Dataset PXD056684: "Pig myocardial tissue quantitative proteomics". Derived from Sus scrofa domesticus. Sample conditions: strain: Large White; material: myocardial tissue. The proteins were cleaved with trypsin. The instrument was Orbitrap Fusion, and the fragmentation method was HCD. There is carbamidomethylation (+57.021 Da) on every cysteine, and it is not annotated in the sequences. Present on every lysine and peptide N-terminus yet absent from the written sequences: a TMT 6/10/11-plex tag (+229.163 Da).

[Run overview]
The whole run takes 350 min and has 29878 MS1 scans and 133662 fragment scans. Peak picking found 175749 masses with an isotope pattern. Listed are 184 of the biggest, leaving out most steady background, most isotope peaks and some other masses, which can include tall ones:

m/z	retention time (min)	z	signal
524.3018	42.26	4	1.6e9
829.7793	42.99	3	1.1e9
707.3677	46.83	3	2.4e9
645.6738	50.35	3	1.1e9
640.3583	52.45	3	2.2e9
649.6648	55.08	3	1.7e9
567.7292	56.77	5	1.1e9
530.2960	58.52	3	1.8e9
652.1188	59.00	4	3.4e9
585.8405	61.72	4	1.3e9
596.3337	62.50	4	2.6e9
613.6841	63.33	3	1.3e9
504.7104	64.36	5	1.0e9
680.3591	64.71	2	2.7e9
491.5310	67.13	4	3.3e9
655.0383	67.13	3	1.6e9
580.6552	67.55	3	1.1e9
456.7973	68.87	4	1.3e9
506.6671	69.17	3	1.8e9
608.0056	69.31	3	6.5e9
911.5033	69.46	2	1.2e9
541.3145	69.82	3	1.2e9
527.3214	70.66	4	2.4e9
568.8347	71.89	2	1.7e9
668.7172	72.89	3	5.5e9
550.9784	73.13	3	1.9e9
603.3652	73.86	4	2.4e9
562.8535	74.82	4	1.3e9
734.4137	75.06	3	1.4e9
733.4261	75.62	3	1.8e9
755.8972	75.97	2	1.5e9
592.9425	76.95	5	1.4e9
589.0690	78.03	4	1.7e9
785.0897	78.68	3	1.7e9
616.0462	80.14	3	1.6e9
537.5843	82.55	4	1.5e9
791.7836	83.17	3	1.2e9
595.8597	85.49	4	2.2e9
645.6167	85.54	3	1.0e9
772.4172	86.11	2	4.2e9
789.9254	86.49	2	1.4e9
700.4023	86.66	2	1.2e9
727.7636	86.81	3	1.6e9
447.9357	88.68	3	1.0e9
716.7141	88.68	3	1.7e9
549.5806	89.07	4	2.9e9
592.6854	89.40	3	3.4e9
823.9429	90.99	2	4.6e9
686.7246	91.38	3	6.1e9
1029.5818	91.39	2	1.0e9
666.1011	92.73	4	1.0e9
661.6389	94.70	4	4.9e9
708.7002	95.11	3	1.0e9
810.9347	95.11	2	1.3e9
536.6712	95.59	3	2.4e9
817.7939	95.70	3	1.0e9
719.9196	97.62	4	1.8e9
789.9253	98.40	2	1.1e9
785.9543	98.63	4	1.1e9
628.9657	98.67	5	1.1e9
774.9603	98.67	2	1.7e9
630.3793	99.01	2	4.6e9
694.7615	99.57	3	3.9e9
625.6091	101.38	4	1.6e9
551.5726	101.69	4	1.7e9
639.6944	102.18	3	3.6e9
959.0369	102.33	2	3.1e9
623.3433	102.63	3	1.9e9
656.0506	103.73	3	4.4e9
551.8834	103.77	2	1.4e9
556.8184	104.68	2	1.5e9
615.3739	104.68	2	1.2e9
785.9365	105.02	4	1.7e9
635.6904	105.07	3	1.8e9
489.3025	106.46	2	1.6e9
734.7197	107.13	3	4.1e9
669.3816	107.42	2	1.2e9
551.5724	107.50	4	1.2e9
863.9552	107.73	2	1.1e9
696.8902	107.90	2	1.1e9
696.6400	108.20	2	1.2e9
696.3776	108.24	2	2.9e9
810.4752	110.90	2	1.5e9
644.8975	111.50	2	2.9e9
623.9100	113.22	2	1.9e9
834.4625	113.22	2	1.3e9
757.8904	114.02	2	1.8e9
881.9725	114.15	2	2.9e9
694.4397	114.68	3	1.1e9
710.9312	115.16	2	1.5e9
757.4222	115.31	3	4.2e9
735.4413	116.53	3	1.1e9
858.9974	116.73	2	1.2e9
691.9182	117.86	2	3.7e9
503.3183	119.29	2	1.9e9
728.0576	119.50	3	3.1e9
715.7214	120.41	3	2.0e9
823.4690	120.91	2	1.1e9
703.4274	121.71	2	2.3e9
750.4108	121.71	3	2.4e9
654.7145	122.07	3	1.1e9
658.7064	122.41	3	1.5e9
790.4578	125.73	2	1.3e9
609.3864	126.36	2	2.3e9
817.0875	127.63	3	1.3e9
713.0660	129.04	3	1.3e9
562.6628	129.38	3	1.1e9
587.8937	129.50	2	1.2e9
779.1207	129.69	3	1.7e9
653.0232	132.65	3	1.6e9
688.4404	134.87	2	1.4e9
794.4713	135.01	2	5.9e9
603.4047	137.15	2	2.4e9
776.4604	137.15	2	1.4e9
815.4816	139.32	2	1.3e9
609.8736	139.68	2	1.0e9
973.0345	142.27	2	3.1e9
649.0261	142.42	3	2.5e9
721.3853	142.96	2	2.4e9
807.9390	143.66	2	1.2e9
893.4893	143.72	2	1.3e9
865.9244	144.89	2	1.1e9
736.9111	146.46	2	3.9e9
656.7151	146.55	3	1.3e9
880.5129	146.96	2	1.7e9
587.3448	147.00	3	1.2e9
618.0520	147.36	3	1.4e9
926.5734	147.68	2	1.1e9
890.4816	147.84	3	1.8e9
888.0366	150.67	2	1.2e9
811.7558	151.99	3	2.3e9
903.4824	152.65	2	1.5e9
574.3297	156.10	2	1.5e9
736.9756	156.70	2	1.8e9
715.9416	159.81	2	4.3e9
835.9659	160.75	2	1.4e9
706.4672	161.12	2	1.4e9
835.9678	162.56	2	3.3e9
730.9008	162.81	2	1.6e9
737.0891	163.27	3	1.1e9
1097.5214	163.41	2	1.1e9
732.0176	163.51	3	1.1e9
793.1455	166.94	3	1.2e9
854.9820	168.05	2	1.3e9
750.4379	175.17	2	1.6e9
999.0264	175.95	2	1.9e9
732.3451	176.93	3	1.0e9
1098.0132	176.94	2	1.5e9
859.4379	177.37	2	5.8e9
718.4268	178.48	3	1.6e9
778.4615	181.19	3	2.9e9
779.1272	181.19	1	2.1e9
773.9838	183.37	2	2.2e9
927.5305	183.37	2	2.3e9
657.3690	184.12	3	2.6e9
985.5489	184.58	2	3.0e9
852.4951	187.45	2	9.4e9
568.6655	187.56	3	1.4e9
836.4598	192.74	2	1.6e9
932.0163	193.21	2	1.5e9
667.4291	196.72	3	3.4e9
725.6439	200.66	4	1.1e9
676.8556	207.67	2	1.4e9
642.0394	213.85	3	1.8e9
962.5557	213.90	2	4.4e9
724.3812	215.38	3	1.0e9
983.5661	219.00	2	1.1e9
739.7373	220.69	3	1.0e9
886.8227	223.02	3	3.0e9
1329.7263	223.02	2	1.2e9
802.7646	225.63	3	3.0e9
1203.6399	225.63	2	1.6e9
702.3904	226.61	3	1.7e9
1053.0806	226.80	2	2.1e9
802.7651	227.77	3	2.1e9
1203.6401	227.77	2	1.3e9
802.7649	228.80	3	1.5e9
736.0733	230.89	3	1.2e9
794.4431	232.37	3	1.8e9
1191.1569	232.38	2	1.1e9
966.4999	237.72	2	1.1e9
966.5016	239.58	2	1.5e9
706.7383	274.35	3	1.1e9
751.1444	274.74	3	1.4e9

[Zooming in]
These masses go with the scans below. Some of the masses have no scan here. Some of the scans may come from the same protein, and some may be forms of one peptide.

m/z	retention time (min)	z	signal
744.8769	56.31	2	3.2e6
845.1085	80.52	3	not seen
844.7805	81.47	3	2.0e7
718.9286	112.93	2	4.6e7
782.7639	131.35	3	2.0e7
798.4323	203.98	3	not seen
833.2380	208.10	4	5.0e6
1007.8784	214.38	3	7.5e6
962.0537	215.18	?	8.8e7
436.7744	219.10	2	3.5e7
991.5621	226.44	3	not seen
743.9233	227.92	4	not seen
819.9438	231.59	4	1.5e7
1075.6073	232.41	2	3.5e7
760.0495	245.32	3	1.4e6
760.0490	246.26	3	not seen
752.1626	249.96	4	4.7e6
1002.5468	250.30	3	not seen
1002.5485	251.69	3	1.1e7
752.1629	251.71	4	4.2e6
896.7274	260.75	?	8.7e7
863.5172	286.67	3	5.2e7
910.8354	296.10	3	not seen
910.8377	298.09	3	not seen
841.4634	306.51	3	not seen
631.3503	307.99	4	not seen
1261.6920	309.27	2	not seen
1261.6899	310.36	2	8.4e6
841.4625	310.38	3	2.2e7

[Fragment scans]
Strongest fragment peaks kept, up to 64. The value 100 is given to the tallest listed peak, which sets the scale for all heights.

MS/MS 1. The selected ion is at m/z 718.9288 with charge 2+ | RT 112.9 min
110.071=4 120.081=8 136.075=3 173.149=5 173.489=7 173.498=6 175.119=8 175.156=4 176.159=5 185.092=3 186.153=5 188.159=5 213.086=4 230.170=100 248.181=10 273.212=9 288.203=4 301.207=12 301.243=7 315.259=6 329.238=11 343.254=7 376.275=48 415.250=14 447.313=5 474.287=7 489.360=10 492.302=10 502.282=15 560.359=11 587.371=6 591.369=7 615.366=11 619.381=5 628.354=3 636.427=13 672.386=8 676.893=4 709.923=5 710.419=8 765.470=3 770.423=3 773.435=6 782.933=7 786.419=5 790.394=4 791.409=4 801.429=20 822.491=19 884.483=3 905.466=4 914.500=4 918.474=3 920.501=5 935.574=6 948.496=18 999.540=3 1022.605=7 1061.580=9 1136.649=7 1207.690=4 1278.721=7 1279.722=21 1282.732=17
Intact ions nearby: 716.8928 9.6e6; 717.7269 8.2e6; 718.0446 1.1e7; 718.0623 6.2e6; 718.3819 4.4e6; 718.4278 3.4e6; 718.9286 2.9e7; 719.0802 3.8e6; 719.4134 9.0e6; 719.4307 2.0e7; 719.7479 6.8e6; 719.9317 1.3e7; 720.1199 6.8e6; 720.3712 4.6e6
Fragment annotation: 376.275: y_1 +K, 489.360: y_2 +I, 636.427: y_3 +F, 765.470: y_4 +E, 822.491: y_5 +G, 935.574: y_6 +L, 1022.605: y_7 +S, 1136.649: y_8 +N, 301.207: b_1 +A, 415.250: b_2 +N, 502.282: b_3 +S, 615.366: b_4 +L, 672.386: b_5 +G, 801.429: b_6 +E, 948.496: b_7 +F, 1061.580: b_8 +I, 273.212: a_1, 474.287: a_3, 587.371: a_4, 773.435: a_6, 920.501: a_7, 709.923: precursor-H2O^2, 710.419: precursor-NH3^2, 120.081: imm(F), 230.170: cleaved tag
ID: ANSLGEFIK
Assignment confidence: high, 99%
Could also be: nothing close
Protein: Laminin subunit alpha-2 (A0A8D1EP26)

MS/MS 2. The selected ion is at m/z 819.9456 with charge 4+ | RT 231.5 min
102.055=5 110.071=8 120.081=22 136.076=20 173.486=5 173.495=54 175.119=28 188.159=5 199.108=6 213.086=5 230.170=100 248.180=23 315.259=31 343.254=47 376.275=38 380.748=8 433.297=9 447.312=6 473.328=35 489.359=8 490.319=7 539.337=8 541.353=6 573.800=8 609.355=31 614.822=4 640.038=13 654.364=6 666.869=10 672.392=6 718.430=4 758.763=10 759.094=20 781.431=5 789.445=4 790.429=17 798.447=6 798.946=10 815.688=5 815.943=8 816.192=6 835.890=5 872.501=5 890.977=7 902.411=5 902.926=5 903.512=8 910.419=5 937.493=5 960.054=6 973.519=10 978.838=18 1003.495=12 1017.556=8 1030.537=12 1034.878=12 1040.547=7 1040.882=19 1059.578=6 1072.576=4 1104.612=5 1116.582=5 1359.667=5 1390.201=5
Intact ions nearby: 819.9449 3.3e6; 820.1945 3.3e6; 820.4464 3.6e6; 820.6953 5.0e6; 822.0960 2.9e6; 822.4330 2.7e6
Fragment annotation: 175.119: y_1 +R, 380.748: y_4^2 +IKD, 1104.612: y_7 +SQE, 609.355: y_8^2 +L, 666.869: y_9^2 +D, 640.038: y_12^3 +KID, 758.763: y_15^3 +LQD, 978.838: y_21^3, 343.254: b_1 +L, 541.353: b_3 +PT, 672.392: b_4 +M, 1003.495: b_7 +SED, 1116.582: b_8 +L, 1359.667: b_10 +QD, 1030.537: b_14^2, 1034.878: b_21^3, 872.501: y_5-NH3, 1072.576: y_14-NH3^2, 315.259: a_1, 815.688: precursor-NH3^4, 102.055: imm(E), 230.170: cleaved tag, 759.094: y_15^3 13C, 815.943: precursor-NH3^4 13C, 816.192: precursor-NH3^4 13C2
ID: LPTMSEDLQDKIDDLSQEIKDR
Assignment confidence: high, 99%
Could also be: nothing close
Protein: Laminin subunit alpha-2 (A0A8D1EP26)

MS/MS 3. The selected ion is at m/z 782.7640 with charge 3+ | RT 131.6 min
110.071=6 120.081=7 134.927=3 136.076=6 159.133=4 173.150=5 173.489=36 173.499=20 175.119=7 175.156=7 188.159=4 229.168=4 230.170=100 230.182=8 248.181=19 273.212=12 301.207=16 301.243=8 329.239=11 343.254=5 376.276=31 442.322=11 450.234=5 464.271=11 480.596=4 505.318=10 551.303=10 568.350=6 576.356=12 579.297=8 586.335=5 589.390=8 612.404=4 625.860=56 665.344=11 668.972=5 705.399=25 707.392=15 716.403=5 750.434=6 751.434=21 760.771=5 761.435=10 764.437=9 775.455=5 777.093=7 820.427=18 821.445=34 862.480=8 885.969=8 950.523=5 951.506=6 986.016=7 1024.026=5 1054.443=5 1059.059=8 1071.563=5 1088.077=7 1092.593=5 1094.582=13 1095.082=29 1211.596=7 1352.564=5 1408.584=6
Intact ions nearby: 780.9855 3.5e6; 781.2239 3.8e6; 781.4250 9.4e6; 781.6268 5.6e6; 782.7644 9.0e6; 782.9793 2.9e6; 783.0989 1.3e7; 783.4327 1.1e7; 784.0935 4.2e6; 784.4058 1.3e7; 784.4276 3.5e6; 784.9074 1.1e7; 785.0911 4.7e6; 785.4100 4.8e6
Fragment annotation: 376.276: y_1 +K, 505.318: y_2 +E, 576.356: y_3 +A, 705.399: y_4 +E, 820.427: y_5 +D, 1211.596: y_8 +DYI, 301.207: b_1 +A, 464.271: b_2 +Y, 551.303: b_3 +S, 665.344: b_4 +N, 568.350: b_6^2 +IK, 625.860: b_7^2 +D, 707.392: b_8^2 +Y, 821.445: b_10^2 +ID, 885.969: b_11^2 +E, 986.016: b_13^2 +AE, 273.212: a_1, 777.093: precursor-NH3^3, 136.076: imm(Y), 230.170: cleaved tag
ID: AYSNIKDYIDEAEK
Assignment confidence: high, 99%
Could also be: nothing close
Protein: Laminin subunit alpha-2 (A0A8D1EP26)

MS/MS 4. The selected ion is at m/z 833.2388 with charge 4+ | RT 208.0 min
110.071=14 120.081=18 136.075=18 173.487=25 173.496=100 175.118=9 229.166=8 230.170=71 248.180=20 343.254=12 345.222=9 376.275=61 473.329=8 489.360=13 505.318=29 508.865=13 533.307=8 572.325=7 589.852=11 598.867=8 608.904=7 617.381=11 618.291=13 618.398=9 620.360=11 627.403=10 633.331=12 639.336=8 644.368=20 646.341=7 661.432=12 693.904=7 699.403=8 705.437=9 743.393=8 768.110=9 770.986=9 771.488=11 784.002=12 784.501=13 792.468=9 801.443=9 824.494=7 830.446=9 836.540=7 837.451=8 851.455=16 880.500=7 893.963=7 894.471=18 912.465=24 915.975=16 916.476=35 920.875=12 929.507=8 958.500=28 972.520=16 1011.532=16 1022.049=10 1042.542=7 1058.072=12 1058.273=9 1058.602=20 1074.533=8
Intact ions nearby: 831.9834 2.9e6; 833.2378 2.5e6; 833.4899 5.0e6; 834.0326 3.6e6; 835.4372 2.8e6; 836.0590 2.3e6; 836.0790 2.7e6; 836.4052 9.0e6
Fragment annotation: 376.275: y_1 +K, 508.865: y_5^2, 608.904: y_7^2 +AE, 572.325: b_3 +NLD, 644.368: b_7^2, 693.904: b_8^2 +V, 851.455: b_11^2 +AED, 915.975: b_12^2 +E, 972.520: b_13^2 +L, 1022.049: b_14^2 +V, 230.170: cleaved tag
ID: NLDTQKEVAEDELVAAEGLLKK
Assignment confidence: high, 98%
Could also be: nothing close
Protein: Laminin subunit alpha-2 (A0A8D1EP26)

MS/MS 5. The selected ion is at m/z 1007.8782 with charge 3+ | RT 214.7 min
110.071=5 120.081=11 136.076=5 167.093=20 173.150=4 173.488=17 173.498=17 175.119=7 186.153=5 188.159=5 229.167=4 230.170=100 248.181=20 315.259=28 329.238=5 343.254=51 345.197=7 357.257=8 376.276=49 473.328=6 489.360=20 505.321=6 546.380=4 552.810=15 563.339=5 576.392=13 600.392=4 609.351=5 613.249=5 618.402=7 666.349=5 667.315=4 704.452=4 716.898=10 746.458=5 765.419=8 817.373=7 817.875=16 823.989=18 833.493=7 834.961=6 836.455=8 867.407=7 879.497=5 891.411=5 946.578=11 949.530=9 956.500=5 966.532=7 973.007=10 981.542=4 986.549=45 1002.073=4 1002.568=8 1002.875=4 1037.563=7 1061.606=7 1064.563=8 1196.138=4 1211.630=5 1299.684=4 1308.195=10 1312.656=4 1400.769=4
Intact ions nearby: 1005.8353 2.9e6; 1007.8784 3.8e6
Fragment annotation: 376.276: y_1 +K, 489.360: y_2 +I, 618.402: y_3 +E, 746.458: y_4 +Q, 833.493: y_5 +S, 946.578: y_6 +L, 1061.606: y_7 +D, 823.989: y_10^2 +KID, 1002.073: y_13^2 +LQD, 343.254: b_1 +L, 600.392: y_3-H2O, 315.259: a_1, 986.549: precursor-CH4SO^3, 230.170: cleaved tag, 1002.568: y_13^2 13C
ID: LPTM[Oxidation]SEDLQDKIDDLSQEIK
Assignment confidence: high, 99%
Could also be: nothing close
Protein: Laminin subunit alpha-2 (A0A8D1EP26)

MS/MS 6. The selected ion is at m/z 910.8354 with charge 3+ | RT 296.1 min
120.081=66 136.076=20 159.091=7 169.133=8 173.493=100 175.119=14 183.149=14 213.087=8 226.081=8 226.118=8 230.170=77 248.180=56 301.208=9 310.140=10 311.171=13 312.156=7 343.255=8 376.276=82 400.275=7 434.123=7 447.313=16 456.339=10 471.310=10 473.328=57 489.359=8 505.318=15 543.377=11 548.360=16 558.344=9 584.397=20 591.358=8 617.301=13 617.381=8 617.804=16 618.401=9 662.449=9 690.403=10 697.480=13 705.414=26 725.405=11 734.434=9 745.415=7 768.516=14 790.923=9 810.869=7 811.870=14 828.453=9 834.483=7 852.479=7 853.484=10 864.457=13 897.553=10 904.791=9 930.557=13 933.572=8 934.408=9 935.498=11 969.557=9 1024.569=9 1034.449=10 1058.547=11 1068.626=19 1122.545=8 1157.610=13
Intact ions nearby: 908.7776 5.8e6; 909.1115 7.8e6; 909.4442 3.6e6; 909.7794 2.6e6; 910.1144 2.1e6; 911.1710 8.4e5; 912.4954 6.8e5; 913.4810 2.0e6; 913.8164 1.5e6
Fragment annotation: 175.119: y_1 +R, 745.415: y_6, 1122.545: y_9 +TEM[Oxidation], 343.255: b_1 +L, 456.339: b_2 +I, 584.397: b_3 +Q, 697.480: b_4 +L, 768.516: b_5 +A, 897.553: b_6 +E, 1068.626: b_8 +GN, 828.453: y_7-CH4SO, 1058.547: y_9-CH4SO, 1157.610: y_10-CH4SO, 230.170: cleaved tag
ID: LIQLAEGNLNTLVTEM[Oxidation]NELLTR
Assignment confidence: fairly high, 90%
Could also be: nothing close
Protein: Laminin subunit alpha-2 (A0A8D1EP26)

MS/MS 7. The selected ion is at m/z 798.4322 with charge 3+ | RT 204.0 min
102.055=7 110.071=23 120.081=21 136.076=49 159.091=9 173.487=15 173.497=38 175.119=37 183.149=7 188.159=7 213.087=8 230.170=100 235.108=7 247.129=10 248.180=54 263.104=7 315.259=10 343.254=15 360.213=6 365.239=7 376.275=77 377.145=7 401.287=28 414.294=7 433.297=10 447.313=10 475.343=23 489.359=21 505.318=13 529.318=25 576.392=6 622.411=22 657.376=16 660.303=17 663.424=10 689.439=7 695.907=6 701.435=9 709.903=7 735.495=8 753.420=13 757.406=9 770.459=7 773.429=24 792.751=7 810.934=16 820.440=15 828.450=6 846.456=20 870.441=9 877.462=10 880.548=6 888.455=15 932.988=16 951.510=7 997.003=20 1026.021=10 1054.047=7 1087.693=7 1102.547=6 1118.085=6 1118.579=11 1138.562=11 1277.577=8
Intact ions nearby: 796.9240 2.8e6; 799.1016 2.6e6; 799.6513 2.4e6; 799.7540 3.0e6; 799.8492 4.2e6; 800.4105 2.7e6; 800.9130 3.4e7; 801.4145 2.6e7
Fragment annotation: 175.119: y_1 +R, 401.287: y_3 +LL, 773.429: y_6 +AWD, 888.455: y_7 +D, 1102.547: y_9 +VD, 932.988: y_13^2, 1026.021: y_15^2 +AD, 343.254: b_1 +L, 414.294: b_2 +A, 529.318: b_3 +D, 820.440: b_5 +YQ, 695.907: b_8^2 +NKV, 753.420: b_9^2 +D, 810.934: b_10^2 +D, 846.456: b_11^2 +A, 997.003: b_13^2 +WD, 870.441: y_7-H2O, 315.259: a_1, 792.751: precursor-NH3^3, 136.076: imm(Y), 159.091: imm(W), 230.170: cleaved tag
ID: LADYQNKVDDAWDLLR
Assignment confidence: high, 98%
Could also be: nothing close
Protein: Laminin subunit alpha-2 (A0A8D1EP26)

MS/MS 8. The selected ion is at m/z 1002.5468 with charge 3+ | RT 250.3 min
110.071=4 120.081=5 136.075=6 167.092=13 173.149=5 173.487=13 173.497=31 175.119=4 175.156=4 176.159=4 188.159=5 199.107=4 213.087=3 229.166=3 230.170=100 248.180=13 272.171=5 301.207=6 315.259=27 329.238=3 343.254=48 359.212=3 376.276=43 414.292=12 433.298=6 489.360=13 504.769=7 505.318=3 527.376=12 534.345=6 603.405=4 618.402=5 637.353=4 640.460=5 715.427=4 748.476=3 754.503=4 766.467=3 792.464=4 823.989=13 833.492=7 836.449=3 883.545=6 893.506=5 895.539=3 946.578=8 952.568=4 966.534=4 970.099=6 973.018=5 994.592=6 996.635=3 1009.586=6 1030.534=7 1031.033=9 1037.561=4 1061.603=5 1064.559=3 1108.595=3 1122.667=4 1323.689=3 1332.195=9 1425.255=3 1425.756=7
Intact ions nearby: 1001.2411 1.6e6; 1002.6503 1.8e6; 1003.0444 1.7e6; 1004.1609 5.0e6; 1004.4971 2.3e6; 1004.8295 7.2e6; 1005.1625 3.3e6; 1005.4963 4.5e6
Against scan 5, the neutral mass is about 15.99 Da lighter. The peaks in common include that scan's b_1, y_1, y_2, y_3, y_5, y_6, y_7 and y_10^2.
Fragment annotation: 376.276: y_1 +K, 489.360: y_2 +I, 618.402: y_3 +E, 833.492: y_5 +SQ, 946.578: y_6 +L, 1061.603: y_7 +D, 823.989: y_10^2 +KID, 1332.195: y_19^2, 343.254: b_1 +L, 973.018: b_13^2, 1030.534: b_14^2 +D, 1323.689: y_19-NH3^2, 315.259: a_1, 230.170: cleaved tag, 1031.033: b_14^2 13C
ID: LPTMSEDLQDKIDDLSQEIK
Assignment confidence: fairly high, 90%
Could also be: nothing close
Protein: Laminin subunit alpha-2 (A0A8D1EP26)

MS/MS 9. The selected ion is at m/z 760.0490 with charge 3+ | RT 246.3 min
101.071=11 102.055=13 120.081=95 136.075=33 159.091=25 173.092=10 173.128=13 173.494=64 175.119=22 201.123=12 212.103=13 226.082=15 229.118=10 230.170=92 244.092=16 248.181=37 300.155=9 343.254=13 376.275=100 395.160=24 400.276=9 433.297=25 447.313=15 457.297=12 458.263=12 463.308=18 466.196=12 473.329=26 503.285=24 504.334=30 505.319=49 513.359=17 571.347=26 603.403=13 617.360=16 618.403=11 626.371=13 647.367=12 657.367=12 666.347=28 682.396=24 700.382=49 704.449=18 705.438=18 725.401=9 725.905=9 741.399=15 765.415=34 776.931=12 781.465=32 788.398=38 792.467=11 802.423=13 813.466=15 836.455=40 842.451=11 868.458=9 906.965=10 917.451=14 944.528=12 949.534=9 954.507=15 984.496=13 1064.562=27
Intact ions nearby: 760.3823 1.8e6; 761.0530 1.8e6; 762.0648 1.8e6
Fragment annotation: 175.119: y_1 +R, 457.297: b_2 +NL, 700.382: b_4 +QD, 813.466: b_5 +L, 802.423: y_7-CH4SO, 917.451: y_8-CH4SO, 101.071: imm(Q), 102.055: imm(E), 230.170: cleaved tag
ID: NLQDLQNEIDQM[Oxidation]MTALR
Assignment confidence: low, 50%
Could also be: NLQDLQNEIDQMM[Oxidation]TALR (very low, 35%)
The peaks do not settle the modification site.
Protein: Laminin subunit alpha-2 (A0A8D1EP26)

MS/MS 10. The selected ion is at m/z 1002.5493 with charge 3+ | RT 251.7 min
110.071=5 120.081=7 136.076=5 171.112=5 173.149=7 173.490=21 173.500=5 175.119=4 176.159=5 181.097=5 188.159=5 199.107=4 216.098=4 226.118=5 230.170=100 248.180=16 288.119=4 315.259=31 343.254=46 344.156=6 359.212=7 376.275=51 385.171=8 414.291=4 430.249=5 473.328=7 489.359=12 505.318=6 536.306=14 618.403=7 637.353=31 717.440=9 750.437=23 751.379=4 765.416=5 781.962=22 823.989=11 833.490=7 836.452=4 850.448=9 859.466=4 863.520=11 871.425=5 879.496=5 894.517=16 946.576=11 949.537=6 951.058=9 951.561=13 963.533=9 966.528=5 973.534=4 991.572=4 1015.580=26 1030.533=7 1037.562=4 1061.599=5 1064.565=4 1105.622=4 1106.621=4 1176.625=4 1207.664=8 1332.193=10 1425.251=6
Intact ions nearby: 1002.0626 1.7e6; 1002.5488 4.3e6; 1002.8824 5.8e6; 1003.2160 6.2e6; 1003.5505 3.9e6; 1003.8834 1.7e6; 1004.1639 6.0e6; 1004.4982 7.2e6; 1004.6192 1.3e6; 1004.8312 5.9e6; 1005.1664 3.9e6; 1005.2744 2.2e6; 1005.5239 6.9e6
Same precursor as scan 8. The peaks in common include scan 8's y_1, y_2, y_3, y_5, y_6, y_7, y_10^2 and y_19^2.
Fragment annotation: 376.275: y_1 +K, 489.359: y_2 +I, 618.403: y_3 +E, 833.490: y_5 +SQ, 946.576: y_6 +L, 1061.599: y_7 +D, 1176.625: y_8 +D, 823.989: y_10^2 +KI, 1332.193: y_19^2, 343.254: b_1 +L, 1030.533: b_14^2, 850.448: b_11-NH3^2, 315.259: a_1, 230.170: cleaved tag
ID: LPTMSEDLQDKIDDLSQEIK
Assignment confidence: fairly high, 90%
Could also be: nothing close
Protein: Laminin subunit alpha-2 (A0A8D1EP26)
Likely co-fragmented peptide: EAFSSVIIKEPQIEPTADLTGITNQLITCK [z=4] - 430.249: b_2, 536.306: y_2, 637.353: y_3, 750.437: y_4, 751.379: b_5, 863.520: y_5, 963.533: b_7, 991.572: y_6, 1105.622: y_7

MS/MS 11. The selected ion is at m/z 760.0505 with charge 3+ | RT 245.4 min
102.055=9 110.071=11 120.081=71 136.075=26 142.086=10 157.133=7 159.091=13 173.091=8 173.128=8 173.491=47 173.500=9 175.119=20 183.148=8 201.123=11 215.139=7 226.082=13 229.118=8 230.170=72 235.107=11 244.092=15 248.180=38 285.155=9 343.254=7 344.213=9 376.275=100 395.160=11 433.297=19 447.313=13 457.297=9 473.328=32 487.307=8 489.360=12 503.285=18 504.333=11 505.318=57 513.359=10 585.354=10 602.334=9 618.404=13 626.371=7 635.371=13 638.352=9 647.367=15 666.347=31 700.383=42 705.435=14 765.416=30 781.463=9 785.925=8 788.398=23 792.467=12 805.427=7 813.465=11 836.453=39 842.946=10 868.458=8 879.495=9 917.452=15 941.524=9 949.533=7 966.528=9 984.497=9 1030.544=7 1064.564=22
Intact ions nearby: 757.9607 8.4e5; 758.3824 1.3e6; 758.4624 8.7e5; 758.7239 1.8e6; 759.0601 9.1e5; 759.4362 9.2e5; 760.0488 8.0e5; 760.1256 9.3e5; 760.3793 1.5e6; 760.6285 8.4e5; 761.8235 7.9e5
Fragment annotation: 175.119: y_1 +R, 344.213: b_1 +N, 457.297: b_2 +L, 585.354: b_3 +Q, 700.383: b_4 +D, 813.465: b_5 +L, 941.524: b_6 +Q, 917.452: y_8-CH4SO, 102.055: imm(E), 230.170: cleaved tag
ID: NLQDLQNEIDQM[Oxidation]MTALR
Assignment confidence: low, 50%
Could also be: NLQDLQNEIDQMM[Oxidation]TALR (low, 40%)
The peaks do not settle the modification site.
Protein: Laminin subunit alpha-2 (A0A8D1EP26)

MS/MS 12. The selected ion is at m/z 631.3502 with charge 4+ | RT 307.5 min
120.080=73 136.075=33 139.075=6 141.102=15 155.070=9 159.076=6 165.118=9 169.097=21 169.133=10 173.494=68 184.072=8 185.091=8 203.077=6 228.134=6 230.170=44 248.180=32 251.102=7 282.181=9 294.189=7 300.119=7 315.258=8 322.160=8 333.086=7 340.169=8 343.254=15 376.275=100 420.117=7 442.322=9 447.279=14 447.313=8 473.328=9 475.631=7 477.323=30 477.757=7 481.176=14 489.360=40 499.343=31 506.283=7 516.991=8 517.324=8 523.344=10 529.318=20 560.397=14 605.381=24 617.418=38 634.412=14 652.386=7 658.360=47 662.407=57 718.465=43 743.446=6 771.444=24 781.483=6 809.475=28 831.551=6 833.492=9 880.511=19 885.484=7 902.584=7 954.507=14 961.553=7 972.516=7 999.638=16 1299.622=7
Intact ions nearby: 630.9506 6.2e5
Fragment annotation: 376.275: y_1 +K, 477.323: y_2 +T, 605.381: y_3 +Q, 718.465: y_4 +I, 833.492: y_5 +D, 961.553: y_6 +Q, 343.254: b_1 +L, 529.318: b_3 +AD, 658.360: b_4 +E, 771.444: b_5 +I, 885.484: b_6 +N, 972.516: b_7 +S, 294.189: y_3-H2O^2, 954.507: b_7-H2O, 315.258: a_1, 743.446: a_5, 136.075: imm(Y), 230.170: cleaved tag
ID: LADEINSVIDYVQDIQTK
Assignment confidence: high, 99%
Could also be: nothing close
Protein: Laminin subunit alpha-2 (A0A8D1EP26)

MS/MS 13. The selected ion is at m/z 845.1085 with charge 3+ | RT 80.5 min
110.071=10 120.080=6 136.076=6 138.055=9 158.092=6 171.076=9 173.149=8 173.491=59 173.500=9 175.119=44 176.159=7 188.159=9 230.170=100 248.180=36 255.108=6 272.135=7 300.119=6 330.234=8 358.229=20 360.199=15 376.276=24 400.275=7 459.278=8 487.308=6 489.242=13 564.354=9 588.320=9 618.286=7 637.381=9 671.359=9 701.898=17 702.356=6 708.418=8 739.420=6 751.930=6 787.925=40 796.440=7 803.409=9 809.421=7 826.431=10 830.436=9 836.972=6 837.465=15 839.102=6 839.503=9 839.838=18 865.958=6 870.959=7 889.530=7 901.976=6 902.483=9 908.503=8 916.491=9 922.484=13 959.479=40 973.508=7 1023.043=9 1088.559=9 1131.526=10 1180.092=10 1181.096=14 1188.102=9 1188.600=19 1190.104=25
Fragment annotation: 175.119: y_1 +R, 360.199: y_3 +AN, 489.242: y_4 +E, 618.286: y_5 +E, 959.479: y_8 +DIL, 1131.526: y_10 +GN[Deamidated], 809.421: y_12^2 +KE, 865.958: y_13^2 +L, 973.508: y_15^2 +NT, 1088.559: y_17^2 +TE, 358.229: b_1 +Q, 459.278: b_2 +T, 588.320: b_3 +E, 702.356: b_4 +N, 803.409: b_5 +T, 916.491: b_6 +L, 637.381: b_7^2 +K, 701.898: b_8^2 +E, 787.925: b_10^2 +GN[Deamidated], 901.976: b_12^2 +DI, 1023.043: b_14^2 +LE, 1180.092: b_17^2 +EAN, 158.092: y_1-NH3, 272.135: y_2-NH3, 826.431: y_7-H2O, 330.234: a_1, 839.102: precursor-H2O^3, 230.170: cleaved tag, 902.483: b_12^2 13C
ID: QTENTLKEGN[Deamidated]DILEEANR
Assignment confidence: high, 99%
Could also be: nothing close
Protein: Laminin subunit alpha-2 (A0A8D1EP26)

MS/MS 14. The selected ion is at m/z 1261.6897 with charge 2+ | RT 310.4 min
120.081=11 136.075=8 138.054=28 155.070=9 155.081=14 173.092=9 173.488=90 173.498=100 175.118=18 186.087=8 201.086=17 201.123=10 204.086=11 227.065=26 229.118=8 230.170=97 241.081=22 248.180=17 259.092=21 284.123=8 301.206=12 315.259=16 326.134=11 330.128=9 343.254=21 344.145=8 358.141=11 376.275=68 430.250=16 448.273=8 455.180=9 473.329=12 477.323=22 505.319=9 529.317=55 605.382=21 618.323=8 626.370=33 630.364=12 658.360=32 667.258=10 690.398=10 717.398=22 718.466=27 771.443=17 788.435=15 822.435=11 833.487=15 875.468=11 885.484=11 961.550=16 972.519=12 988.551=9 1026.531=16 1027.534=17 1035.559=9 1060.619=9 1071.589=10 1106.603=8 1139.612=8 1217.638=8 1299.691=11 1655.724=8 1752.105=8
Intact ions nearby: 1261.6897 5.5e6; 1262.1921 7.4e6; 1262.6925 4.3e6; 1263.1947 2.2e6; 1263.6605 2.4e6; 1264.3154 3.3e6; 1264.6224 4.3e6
The same neutral mass as scan 12, in a different charge state, but 3 min later. Shared peaks include scan 12's b_6, b_7, y_1, y_2, y_3, y_4, y_5 and y_6.
Fragment annotation: 376.275: y_1 +K, 477.323: y_2 +T, 605.382: y_3 +Q, 718.466: y_4 +I, 833.487: y_5 +D, 961.550: y_6 +Q, 1060.619: y_7 +V, 343.254: b_1 +L, 529.317: b_3 +AD, 658.360: b_4 +E, 771.443: b_5 +I, 885.484: b_6 +N, 972.519: b_7 +S, 1071.589: b_8 +V, 1299.691: b_10 +ID, 717.398: y_10-H2O^2, 315.259: a_1, 630.364: a_4, 136.075: imm(Y), 230.170: cleaved tag
ID: LADEINSVIDYVQDIQTK
Assignment confidence: high, 99%
Could also be: nothing close
Protein: Laminin subunit alpha-2 (A0A8D1EP26)

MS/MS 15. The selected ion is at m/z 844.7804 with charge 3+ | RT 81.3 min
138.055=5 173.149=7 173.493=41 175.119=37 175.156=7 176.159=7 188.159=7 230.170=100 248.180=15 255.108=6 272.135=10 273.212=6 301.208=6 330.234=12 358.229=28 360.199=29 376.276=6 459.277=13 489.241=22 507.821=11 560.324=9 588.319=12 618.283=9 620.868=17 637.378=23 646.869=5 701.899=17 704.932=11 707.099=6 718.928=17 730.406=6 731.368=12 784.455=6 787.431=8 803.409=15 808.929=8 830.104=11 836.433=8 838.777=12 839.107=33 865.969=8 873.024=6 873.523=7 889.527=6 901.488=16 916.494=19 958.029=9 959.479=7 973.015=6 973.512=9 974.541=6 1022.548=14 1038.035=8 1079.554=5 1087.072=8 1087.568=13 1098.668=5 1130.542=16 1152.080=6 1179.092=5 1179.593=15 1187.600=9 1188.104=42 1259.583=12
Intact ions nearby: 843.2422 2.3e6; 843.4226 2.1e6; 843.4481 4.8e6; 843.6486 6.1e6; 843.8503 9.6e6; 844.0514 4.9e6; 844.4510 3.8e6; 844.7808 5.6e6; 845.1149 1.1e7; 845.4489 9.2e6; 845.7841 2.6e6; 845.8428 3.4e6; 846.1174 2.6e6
Against scan 13, this peptide measures about 0.98 Da lighter. Shared peaks include scan 13's b_6, b_7^2, b_8^2, y_1, y_3, y_4, y_5 and y_8. Shifted by that mass, divided by the ion's charge: scan 13's b_10^2 to 787.431, b_12^2 to 901.488, b_14^2 to 1022.548, y_10 to 1130.542, y_12^2 to 808.929.
Fragment annotation: 175.119: y_1 +R, 360.199: y_3 +AN, 489.241: y_4 +E, 618.283: y_5 +E, 731.368: y_6 +L, 959.479: y_8 +DI, 1130.542: y_10 +GN, 1259.583: y_11 +E, 808.929: y_12^2 +K, 973.015: y_15^2 +NTL, 358.229: b_1 +Q, 459.277: b_2 +T, 588.319: b_3 +E, 803.409: b_5 +NT, 916.494: b_6 +L, 637.378: b_7^2 +K, 701.899: b_8^2 +E, 730.406: b_9^2 +G, 787.431: b_10^2 +N, 901.488: b_12^2 +DI, 958.029: b_13^2 +L, 1022.548: b_14^2 +E, 1087.072: b_15^2 +E, 272.135: y_2-NH3, 1079.554: y_17-NH3^2, 836.433: b_11-NH3^2, 330.234: a_1, 560.324: a_3, 838.777: precursor-H2O^3, 839.107: precursor-NH3^3, 230.170: cleaved tag, 973.512: y_15^2 13C, 1087.568: b_15^2 13C
ID: QTENTLKEGNDILEEANR
Assignment confidence: high, 99%
Could also be: nothing close
Protein: Laminin subunit alpha-2 (A0A8D1EP26)

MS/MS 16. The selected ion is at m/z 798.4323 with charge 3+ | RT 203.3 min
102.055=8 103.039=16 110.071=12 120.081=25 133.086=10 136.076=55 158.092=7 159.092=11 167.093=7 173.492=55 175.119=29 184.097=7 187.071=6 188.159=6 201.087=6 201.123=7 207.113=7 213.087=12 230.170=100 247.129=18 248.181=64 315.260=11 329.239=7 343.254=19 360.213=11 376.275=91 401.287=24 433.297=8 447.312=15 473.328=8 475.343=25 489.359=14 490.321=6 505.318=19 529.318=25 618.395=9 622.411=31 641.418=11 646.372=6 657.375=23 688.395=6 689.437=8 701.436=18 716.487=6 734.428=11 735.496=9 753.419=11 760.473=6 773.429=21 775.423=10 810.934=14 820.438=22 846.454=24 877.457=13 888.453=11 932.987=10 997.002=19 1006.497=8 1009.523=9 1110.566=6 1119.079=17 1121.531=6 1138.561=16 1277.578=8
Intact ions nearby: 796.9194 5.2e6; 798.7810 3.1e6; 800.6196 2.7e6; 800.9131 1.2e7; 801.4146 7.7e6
The same precursor as scan 7. The peaks in common include that scan's b_10^2, b_11^2, b_13^2, y_1, y_3, y_6, y_7 and y_13^2.
Fragment annotation: 175.119: y_1 +R, 401.287: y_3 +LL, 773.429: y_6 +AWD, 888.453: y_7 +D, 932.987: y_13^2, 343.254: b_1 +L, 529.318: b_3 +AD, 820.438: b_5 +YQ, 646.372: b_7^2 +NK, 753.419: b_9^2 +VD, 810.934: b_10^2 +D, 846.454: b_11^2 +A, 997.002: b_13^2 +WD, 158.092: y_1-NH3, 315.260: a_1, 136.076: imm(Y), 159.092: imm(W), 230.170: cleaved tag
ID: LADYQNKVDDAWDLLR
Assignment confidence: high, 98%
Could also be: nothing close
Protein: Laminin subunit alpha-2 (A0A8D1EP26)

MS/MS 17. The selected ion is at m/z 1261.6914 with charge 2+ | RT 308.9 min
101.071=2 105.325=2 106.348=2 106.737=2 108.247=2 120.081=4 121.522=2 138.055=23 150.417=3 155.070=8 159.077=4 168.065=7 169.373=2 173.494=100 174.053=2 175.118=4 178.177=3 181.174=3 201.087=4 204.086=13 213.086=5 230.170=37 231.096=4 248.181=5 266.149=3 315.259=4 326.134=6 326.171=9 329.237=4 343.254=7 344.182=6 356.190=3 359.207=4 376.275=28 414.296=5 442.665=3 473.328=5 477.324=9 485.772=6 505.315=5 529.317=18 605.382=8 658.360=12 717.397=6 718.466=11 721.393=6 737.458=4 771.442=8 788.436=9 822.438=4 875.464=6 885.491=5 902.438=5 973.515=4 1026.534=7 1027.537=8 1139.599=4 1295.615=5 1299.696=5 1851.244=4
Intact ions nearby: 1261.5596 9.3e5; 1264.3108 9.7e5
Same precursor as scan 14. Recurring here: scan 14's b_4, b_5, b_6, b_10, y_1, y_2, y_3 and y_4.
Fragment annotation: 376.275: y_1 +K, 477.324: y_2 +T, 605.382: y_3 +Q, 718.466: y_4 +I, 343.254: b_1 +L, 414.296: b_2 +A, 529.317: b_3 +D, 658.360: b_4 +E, 771.442: b_5 +I, 885.491: b_6 +N, 1299.696: b_10, 717.397: y_10-H2O^2, 315.259: a_1, 101.071: imm(Q), 230.170: cleaved tag
ID: LADEINSVIDYVQDIQTK
Assignment confidence: high, 99%
Could also be: nothing close
Protein: Laminin subunit alpha-2 (A0A8D1EP26)

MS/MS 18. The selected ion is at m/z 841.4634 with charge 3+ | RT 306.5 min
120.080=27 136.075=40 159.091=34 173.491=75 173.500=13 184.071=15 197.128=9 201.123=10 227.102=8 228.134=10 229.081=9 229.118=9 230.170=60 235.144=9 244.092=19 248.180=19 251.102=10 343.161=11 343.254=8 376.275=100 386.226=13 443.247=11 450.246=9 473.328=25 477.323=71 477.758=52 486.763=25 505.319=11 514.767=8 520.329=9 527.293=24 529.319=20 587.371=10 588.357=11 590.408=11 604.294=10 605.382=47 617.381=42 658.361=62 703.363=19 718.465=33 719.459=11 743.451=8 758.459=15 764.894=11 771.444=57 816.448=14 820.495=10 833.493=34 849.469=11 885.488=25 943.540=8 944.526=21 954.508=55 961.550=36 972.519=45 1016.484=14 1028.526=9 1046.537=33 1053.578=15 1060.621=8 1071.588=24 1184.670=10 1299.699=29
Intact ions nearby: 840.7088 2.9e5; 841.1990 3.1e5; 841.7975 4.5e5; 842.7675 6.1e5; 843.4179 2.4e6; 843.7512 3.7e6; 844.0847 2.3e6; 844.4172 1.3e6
The same neutral mass as scan 17, in a different charge state, but 2 min earlier. Shared peaks include scan 17's b_4, b_5, b_6, b_10, y_1, y_2, y_3 and y_4.
Fragment annotation: 376.275: y_1 +K, 477.323: y_2 +T, 605.382: y_3 +Q, 718.465: y_4 +I, 833.493: y_5 +D, 961.550: y_6 +Q, 1060.621: y_7 +V, 343.254: b_1 +L, 529.319: b_3 +AD, 658.361: b_4 +E, 771.444: b_5 +I, 885.488: b_6 +N, 972.519: b_7 +S, 1071.588: b_8 +V, 1184.670: b_9 +I, 1299.699: b_10 +D, 587.371: y_3-H2O, 588.357: y_3-NH3, 943.540: y_6-H2O, 944.526: y_6-NH3, 1046.537: y_16-NH3^2, 954.508: b_7-H2O, 1053.578: b_8-H2O, 743.451: a_5, 201.123: int. ID-CO, 228.134: int. IN, 229.118: int. ID, 244.092: int. QD, 343.161: int. VQD, 136.075: imm(Y), 230.170: cleaved tag
ID: LADEINSVIDYVQDIQTK
Assignment confidence: high, 99%
Could also be: nothing close
Protein: Laminin subunit alpha-2 (A0A8D1EP26)

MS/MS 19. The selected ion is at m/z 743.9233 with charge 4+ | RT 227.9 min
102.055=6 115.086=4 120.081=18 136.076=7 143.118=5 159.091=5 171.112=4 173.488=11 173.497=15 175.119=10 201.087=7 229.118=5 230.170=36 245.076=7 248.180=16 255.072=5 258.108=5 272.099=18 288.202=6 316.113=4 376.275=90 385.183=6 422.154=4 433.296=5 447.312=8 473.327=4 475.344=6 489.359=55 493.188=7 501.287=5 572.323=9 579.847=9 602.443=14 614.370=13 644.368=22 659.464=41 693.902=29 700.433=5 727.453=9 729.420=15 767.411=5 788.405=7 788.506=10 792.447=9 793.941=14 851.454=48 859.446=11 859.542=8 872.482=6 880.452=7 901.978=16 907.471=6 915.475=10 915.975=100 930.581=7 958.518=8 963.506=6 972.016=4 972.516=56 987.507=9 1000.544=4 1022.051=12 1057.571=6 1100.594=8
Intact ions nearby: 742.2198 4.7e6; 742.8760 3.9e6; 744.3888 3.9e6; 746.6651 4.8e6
Relative to scan 4, this peptide measures about 357.26 Da lighter. Shared peaks include scan 4's b_3, b_7^2, b_8^2, b_11^2, b_12^2, b_13^2, b_14^2 and y_1.
Fragment annotation: 376.275: y_1 +K, 489.359: y_2 +L, 602.443: y_3 +L, 659.464: y_4 +G, 788.506: y_5 +E, 859.542: y_6 +A, 930.581: y_7 +A, 572.323: b_3 +NLD, 579.847: b_6^2 +TQK, 644.368: b_7^2 +E, 693.902: b_8^2 +V, 729.420: b_9^2 +A, 793.941: b_10^2 +E, 851.454: b_11^2 +D, 915.975: b_12^2 +E, 972.516: b_13^2 +L, 1022.051: b_14^2 +V, 1057.571: b_15^2 +A, 907.471: b_12-NH3^2, 963.506: b_13-H2O^2, 143.118: int. VA-CO, 171.112: int. VA, 201.087: int. AE, 229.118: int. LD, 245.076: int. ED, 258.108: int. AEG, 316.113: int. AED, 102.055: imm(E), 230.170: cleaved tag
ID: NLDTQKEVAEDELVAAEGLLK
Assignment confidence: high, 99%
Could also be: nothing close
Protein: Laminin subunit alpha-2 (A0A8D1EP26)

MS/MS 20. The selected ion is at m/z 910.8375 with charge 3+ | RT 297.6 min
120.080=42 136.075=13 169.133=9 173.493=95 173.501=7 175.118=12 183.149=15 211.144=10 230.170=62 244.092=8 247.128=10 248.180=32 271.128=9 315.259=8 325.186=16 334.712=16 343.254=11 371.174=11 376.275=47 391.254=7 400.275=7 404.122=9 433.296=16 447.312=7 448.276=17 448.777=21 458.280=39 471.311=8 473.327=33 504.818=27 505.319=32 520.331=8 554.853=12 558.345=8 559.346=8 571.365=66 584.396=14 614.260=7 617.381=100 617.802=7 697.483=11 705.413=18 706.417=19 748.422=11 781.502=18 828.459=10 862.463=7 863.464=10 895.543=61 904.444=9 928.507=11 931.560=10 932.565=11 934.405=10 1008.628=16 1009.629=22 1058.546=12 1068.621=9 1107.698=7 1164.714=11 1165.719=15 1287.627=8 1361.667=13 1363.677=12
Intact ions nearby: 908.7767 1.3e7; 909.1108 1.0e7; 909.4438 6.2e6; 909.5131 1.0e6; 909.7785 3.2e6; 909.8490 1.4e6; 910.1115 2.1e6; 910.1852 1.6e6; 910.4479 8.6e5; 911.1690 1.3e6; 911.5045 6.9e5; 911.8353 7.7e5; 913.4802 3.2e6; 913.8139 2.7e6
The same precursor as scan 6, but 2 min later. Recurring here: scan 6's b_1, b_3, b_4, b_8 and y_1.
Fragment annotation: 175.118: y_1 +R, 343.254: b_1 +L, 584.396: b_3 +IQ, 697.483: b_4 +L, 1068.621: b_8, 828.459: y_7-CH4SO, 1058.546: y_9-CH4SO, 315.259: a_1, 230.170: cleaved tag
ID: LIQLAEGNLNTLVTEM[Oxidation]NELLTR
Assignment confidence: low, 60%
Could also be: nothing close
Protein: Laminin subunit alpha-2 (A0A8D1EP26), if the peptide is right

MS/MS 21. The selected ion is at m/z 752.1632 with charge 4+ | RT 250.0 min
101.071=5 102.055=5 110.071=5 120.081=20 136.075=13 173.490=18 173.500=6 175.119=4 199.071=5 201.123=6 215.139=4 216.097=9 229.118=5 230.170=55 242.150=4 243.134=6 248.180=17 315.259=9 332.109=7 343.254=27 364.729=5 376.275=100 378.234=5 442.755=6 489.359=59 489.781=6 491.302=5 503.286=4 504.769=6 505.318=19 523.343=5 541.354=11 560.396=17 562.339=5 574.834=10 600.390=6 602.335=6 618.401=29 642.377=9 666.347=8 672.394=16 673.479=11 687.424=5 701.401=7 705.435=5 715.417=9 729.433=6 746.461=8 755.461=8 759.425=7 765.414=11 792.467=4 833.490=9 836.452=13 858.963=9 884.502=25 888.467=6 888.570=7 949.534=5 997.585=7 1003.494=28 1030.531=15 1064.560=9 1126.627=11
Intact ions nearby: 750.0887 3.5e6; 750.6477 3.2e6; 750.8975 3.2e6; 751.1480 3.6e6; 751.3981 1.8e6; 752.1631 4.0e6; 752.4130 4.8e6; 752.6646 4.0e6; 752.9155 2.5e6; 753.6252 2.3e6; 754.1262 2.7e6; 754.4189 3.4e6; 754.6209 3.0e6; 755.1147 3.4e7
The same neutral mass as scan 10, in a different charge state, but 2 min earlier. The peaks in common include scan 10's b_1, b_14^2, y_1, y_2, y_3 and y_5.
Fragment annotation: 376.275: y_1 +K, 489.359: y_2 +I, 618.401: y_3 +E, 746.461: y_4 +Q, 833.490: y_5 +S, 343.254: b_1 +L, 541.354: b_3 +PT, 672.394: b_4 +M, 759.425: b_5 +S, 888.467: b_6 +E, 1003.494: b_7 +D, 858.963: b_11^2, 1030.531: b_14^2 +IDD, 600.390: y_3-H2O, 729.433: y_4-NH3, 364.729: y_4-H2O^2, 523.343: b_3-H2O, 315.259: a_1, 201.123: int. LS, 215.139: int. EI-CO, 216.097: int. SQ, 229.118: int. DL, 242.150: int. LQ, 243.134: int. EI, 332.109: int. SED, 701.401: int. DKID, 101.071: imm(Q), 102.055: imm(E), 230.170: cleaved tag
ID: LPTMSEDLQDKIDDLSQEIK
Assignment confidence: high, 99%
Could also be: nothing close
Protein: Laminin subunit alpha-2 (A0A8D1EP26)

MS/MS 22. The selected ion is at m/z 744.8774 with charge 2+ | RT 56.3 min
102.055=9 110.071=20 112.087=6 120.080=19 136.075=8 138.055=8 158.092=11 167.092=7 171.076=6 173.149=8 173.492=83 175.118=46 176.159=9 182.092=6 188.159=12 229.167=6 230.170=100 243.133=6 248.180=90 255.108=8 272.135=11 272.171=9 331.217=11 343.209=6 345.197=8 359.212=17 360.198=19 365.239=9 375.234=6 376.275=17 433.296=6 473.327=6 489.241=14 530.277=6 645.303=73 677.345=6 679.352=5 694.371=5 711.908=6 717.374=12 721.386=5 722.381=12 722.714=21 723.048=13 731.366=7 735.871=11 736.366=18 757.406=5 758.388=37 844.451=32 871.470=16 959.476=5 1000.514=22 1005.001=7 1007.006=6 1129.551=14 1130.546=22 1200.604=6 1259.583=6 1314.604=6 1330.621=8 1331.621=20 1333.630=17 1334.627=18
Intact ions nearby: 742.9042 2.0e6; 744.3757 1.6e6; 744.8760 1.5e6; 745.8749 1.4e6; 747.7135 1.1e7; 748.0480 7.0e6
Compared with scan 15, the neutral mass is about 1043.58 Da lighter. Shared peaks include scan 15's y_1, y_3, y_4, y_6, y_8 and y_10.
Fragment annotation: 175.118: y_1 +R, 360.198: y_3 +AN, 489.241: y_4 +E, 731.366: y_6 +LE, 844.451: y_7 +I, 959.476: y_8 +D, 1130.546: y_10 +GN, 359.212: b_1 +E, 530.277: b_3 +GN, 645.303: b_4 +D, 758.388: b_5 +I, 871.470: b_6 +L, 1000.514: b_7 +E, 1129.551: b_8 +E, 158.092: y_1-NH3, 272.135: y_2-NH3, 331.217: a_1, 735.871: precursor-H2O^2, 736.366: precursor-NH3^2, 102.055: imm(E), 112.087: imm(R-NH3), 230.170: cleaved tag
ID: EGNDILEEANR
Assignment confidence: high, 99%
Could also be: nothing close
Protein: Laminin subunit alpha-2 (A0A8D1EP26)

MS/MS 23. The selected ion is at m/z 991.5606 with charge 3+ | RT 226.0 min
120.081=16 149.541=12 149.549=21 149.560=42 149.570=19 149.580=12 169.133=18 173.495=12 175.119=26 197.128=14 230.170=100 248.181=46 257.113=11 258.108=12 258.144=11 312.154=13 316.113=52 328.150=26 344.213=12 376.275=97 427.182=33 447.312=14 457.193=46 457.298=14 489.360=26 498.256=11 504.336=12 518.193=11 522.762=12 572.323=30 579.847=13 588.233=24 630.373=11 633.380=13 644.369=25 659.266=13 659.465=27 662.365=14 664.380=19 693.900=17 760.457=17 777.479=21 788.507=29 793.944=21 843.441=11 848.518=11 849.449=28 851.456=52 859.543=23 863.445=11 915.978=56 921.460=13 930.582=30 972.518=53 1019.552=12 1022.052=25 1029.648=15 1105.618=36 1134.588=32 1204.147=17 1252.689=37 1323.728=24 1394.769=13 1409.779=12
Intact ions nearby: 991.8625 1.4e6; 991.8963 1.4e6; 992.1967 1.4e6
Same neutral mass as scan 19, at another charge, but 2 min earlier. Shared peaks include that scan's b_13^2, b_14^2, y_1, y_2, y_4, y_5, y_6 and y_7.
Fragment annotation: 376.275: y_1 +K, 489.360: y_2 +L, 659.465: y_4 +GL, 788.507: y_5 +E, 859.543: y_6 +A, 930.582: y_7 +A, 1029.648: y_8 +V, 344.213: b_1 +N, 457.298: b_2 +L, 572.323: b_3 +D, 579.847: b_6^2 +TQK, 644.369: b_7^2 +E, 693.900: b_8^2 +V, 793.944: b_10^2 +AE, 851.456: b_11^2 +D, 915.978: b_12^2 +E, 972.518: b_13^2 +L, 1022.052: b_14^2 +V, 258.108: int. AEG, 316.113: int. AED, 230.170: cleaved tag
ID: NLDTQKEVAEDELVAAEGLLK
Assignment confidence: high, 99%
Could also be: nothing close
Protein: Laminin subunit alpha-2 (A0A8D1EP26)

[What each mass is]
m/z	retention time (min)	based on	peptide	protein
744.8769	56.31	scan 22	EGNDILEEANR	Laminin subunit alpha-2 (A0A8D1EP26)
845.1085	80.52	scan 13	QTENTLKEGN[Deamidated]DILEEANR	Laminin subunit alpha-2 (A0A8D1EP26)
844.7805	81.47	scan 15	QTENTLKEGNDILEEANR	Laminin subunit alpha-2 (A0A8D1EP26)
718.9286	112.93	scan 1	ANSLGEFIK	Laminin subunit alpha-2 (A0A8D1EP26)
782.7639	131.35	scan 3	AYSNIKDYIDEAEK	Laminin subunit alpha-2 (A0A8D1EP26)
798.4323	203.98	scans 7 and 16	LADYQNKVDDAWDLLR	Laminin subunit alpha-2 (A0A8D1EP26)
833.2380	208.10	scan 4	NLDTQKEVAEDELVAAEGLLKK	Laminin subunit alpha-2 (A0A8D1EP26)
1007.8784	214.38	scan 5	LPTM[Oxidation]SEDLQDKIDDLSQEIK	Laminin subunit alpha-2 (A0A8D1EP26)
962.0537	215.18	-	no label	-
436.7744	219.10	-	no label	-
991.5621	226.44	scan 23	NLDTQKEVAEDELVAAEGLLK	Laminin subunit alpha-2 (A0A8D1EP26)
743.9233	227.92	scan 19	NLDTQKEVAEDELVAAEGLLK	Laminin subunit alpha-2 (A0A8D1EP26)
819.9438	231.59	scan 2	LPTMSEDLQDKIDDLSQEIKDR	Laminin subunit alpha-2 (A0A8D1EP26)
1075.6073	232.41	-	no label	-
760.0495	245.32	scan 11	NLQDLQNEIDQM[Oxidation]MTALR (site uncertain)	Laminin subunit alpha-2 (A0A8D1EP26)
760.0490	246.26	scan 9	NLQDLQNEIDQM[Oxidation]MTALR (site uncertain)	Laminin subunit alpha-2 (A0A8D1EP26)
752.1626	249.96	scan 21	LPTMSEDLQDKIDDLSQEIK	Laminin subunit alpha-2 (A0A8D1EP26)
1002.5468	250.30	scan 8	LPTMSEDLQDKIDDLSQEIK	Laminin subunit alpha-2 (A0A8D1EP26)
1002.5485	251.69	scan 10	LPTMSEDLQDKIDDLSQEIK	Laminin subunit alpha-2 (A0A8D1EP26)
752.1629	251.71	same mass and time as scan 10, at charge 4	LPTMSEDLQDKIDDLSQEIK	Laminin subunit alpha-2 (A0A8D1EP26)
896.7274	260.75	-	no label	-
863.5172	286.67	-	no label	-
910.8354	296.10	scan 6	LIQLAEGNLNTLVTEM[Oxidation]NELLTR	Laminin subunit alpha-2 (A0A8D1EP26)
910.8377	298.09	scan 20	LIQLAEGNLNTLVTEM[Oxidation]NELLTR (uncertain)	Laminin subunit alpha-2 (A0A8D1EP26), if the peptide is right
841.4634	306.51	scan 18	LADEINSVIDYVQDIQTK	Laminin subunit alpha-2 (A0A8D1EP26)
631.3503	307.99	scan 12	LADEINSVIDYVQDIQTK	Laminin subunit alpha-2 (A0A8D1EP26)
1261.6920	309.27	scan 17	LADEINSVIDYVQDIQTK	Laminin subunit alpha-2 (A0A8D1EP26)
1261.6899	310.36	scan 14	LADEINSVIDYVQDIQTK	Laminin subunit alpha-2 (A0A8D1EP26)
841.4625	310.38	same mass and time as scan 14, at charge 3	LADEINSVIDYVQDIQTK	Laminin subunit alpha-2 (A0A8D1EP26)

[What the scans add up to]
- Scans 1, 2, 3, 4, 5, 6, 7, 8, 9, 10, 11, 12, 13, 14, 15, 16, 17, 18, 19, 21, 22 and 23: 12 peptides of Laminin subunit alpha-2 (A0A8D1EP26). These scans cover residues 1637-1658, 1680-1688, 1718-1734, 1737-1758, 1781-1796, 1832-1889 and 1932-1945 of its 3128 residues. Scan 20 may belong here too.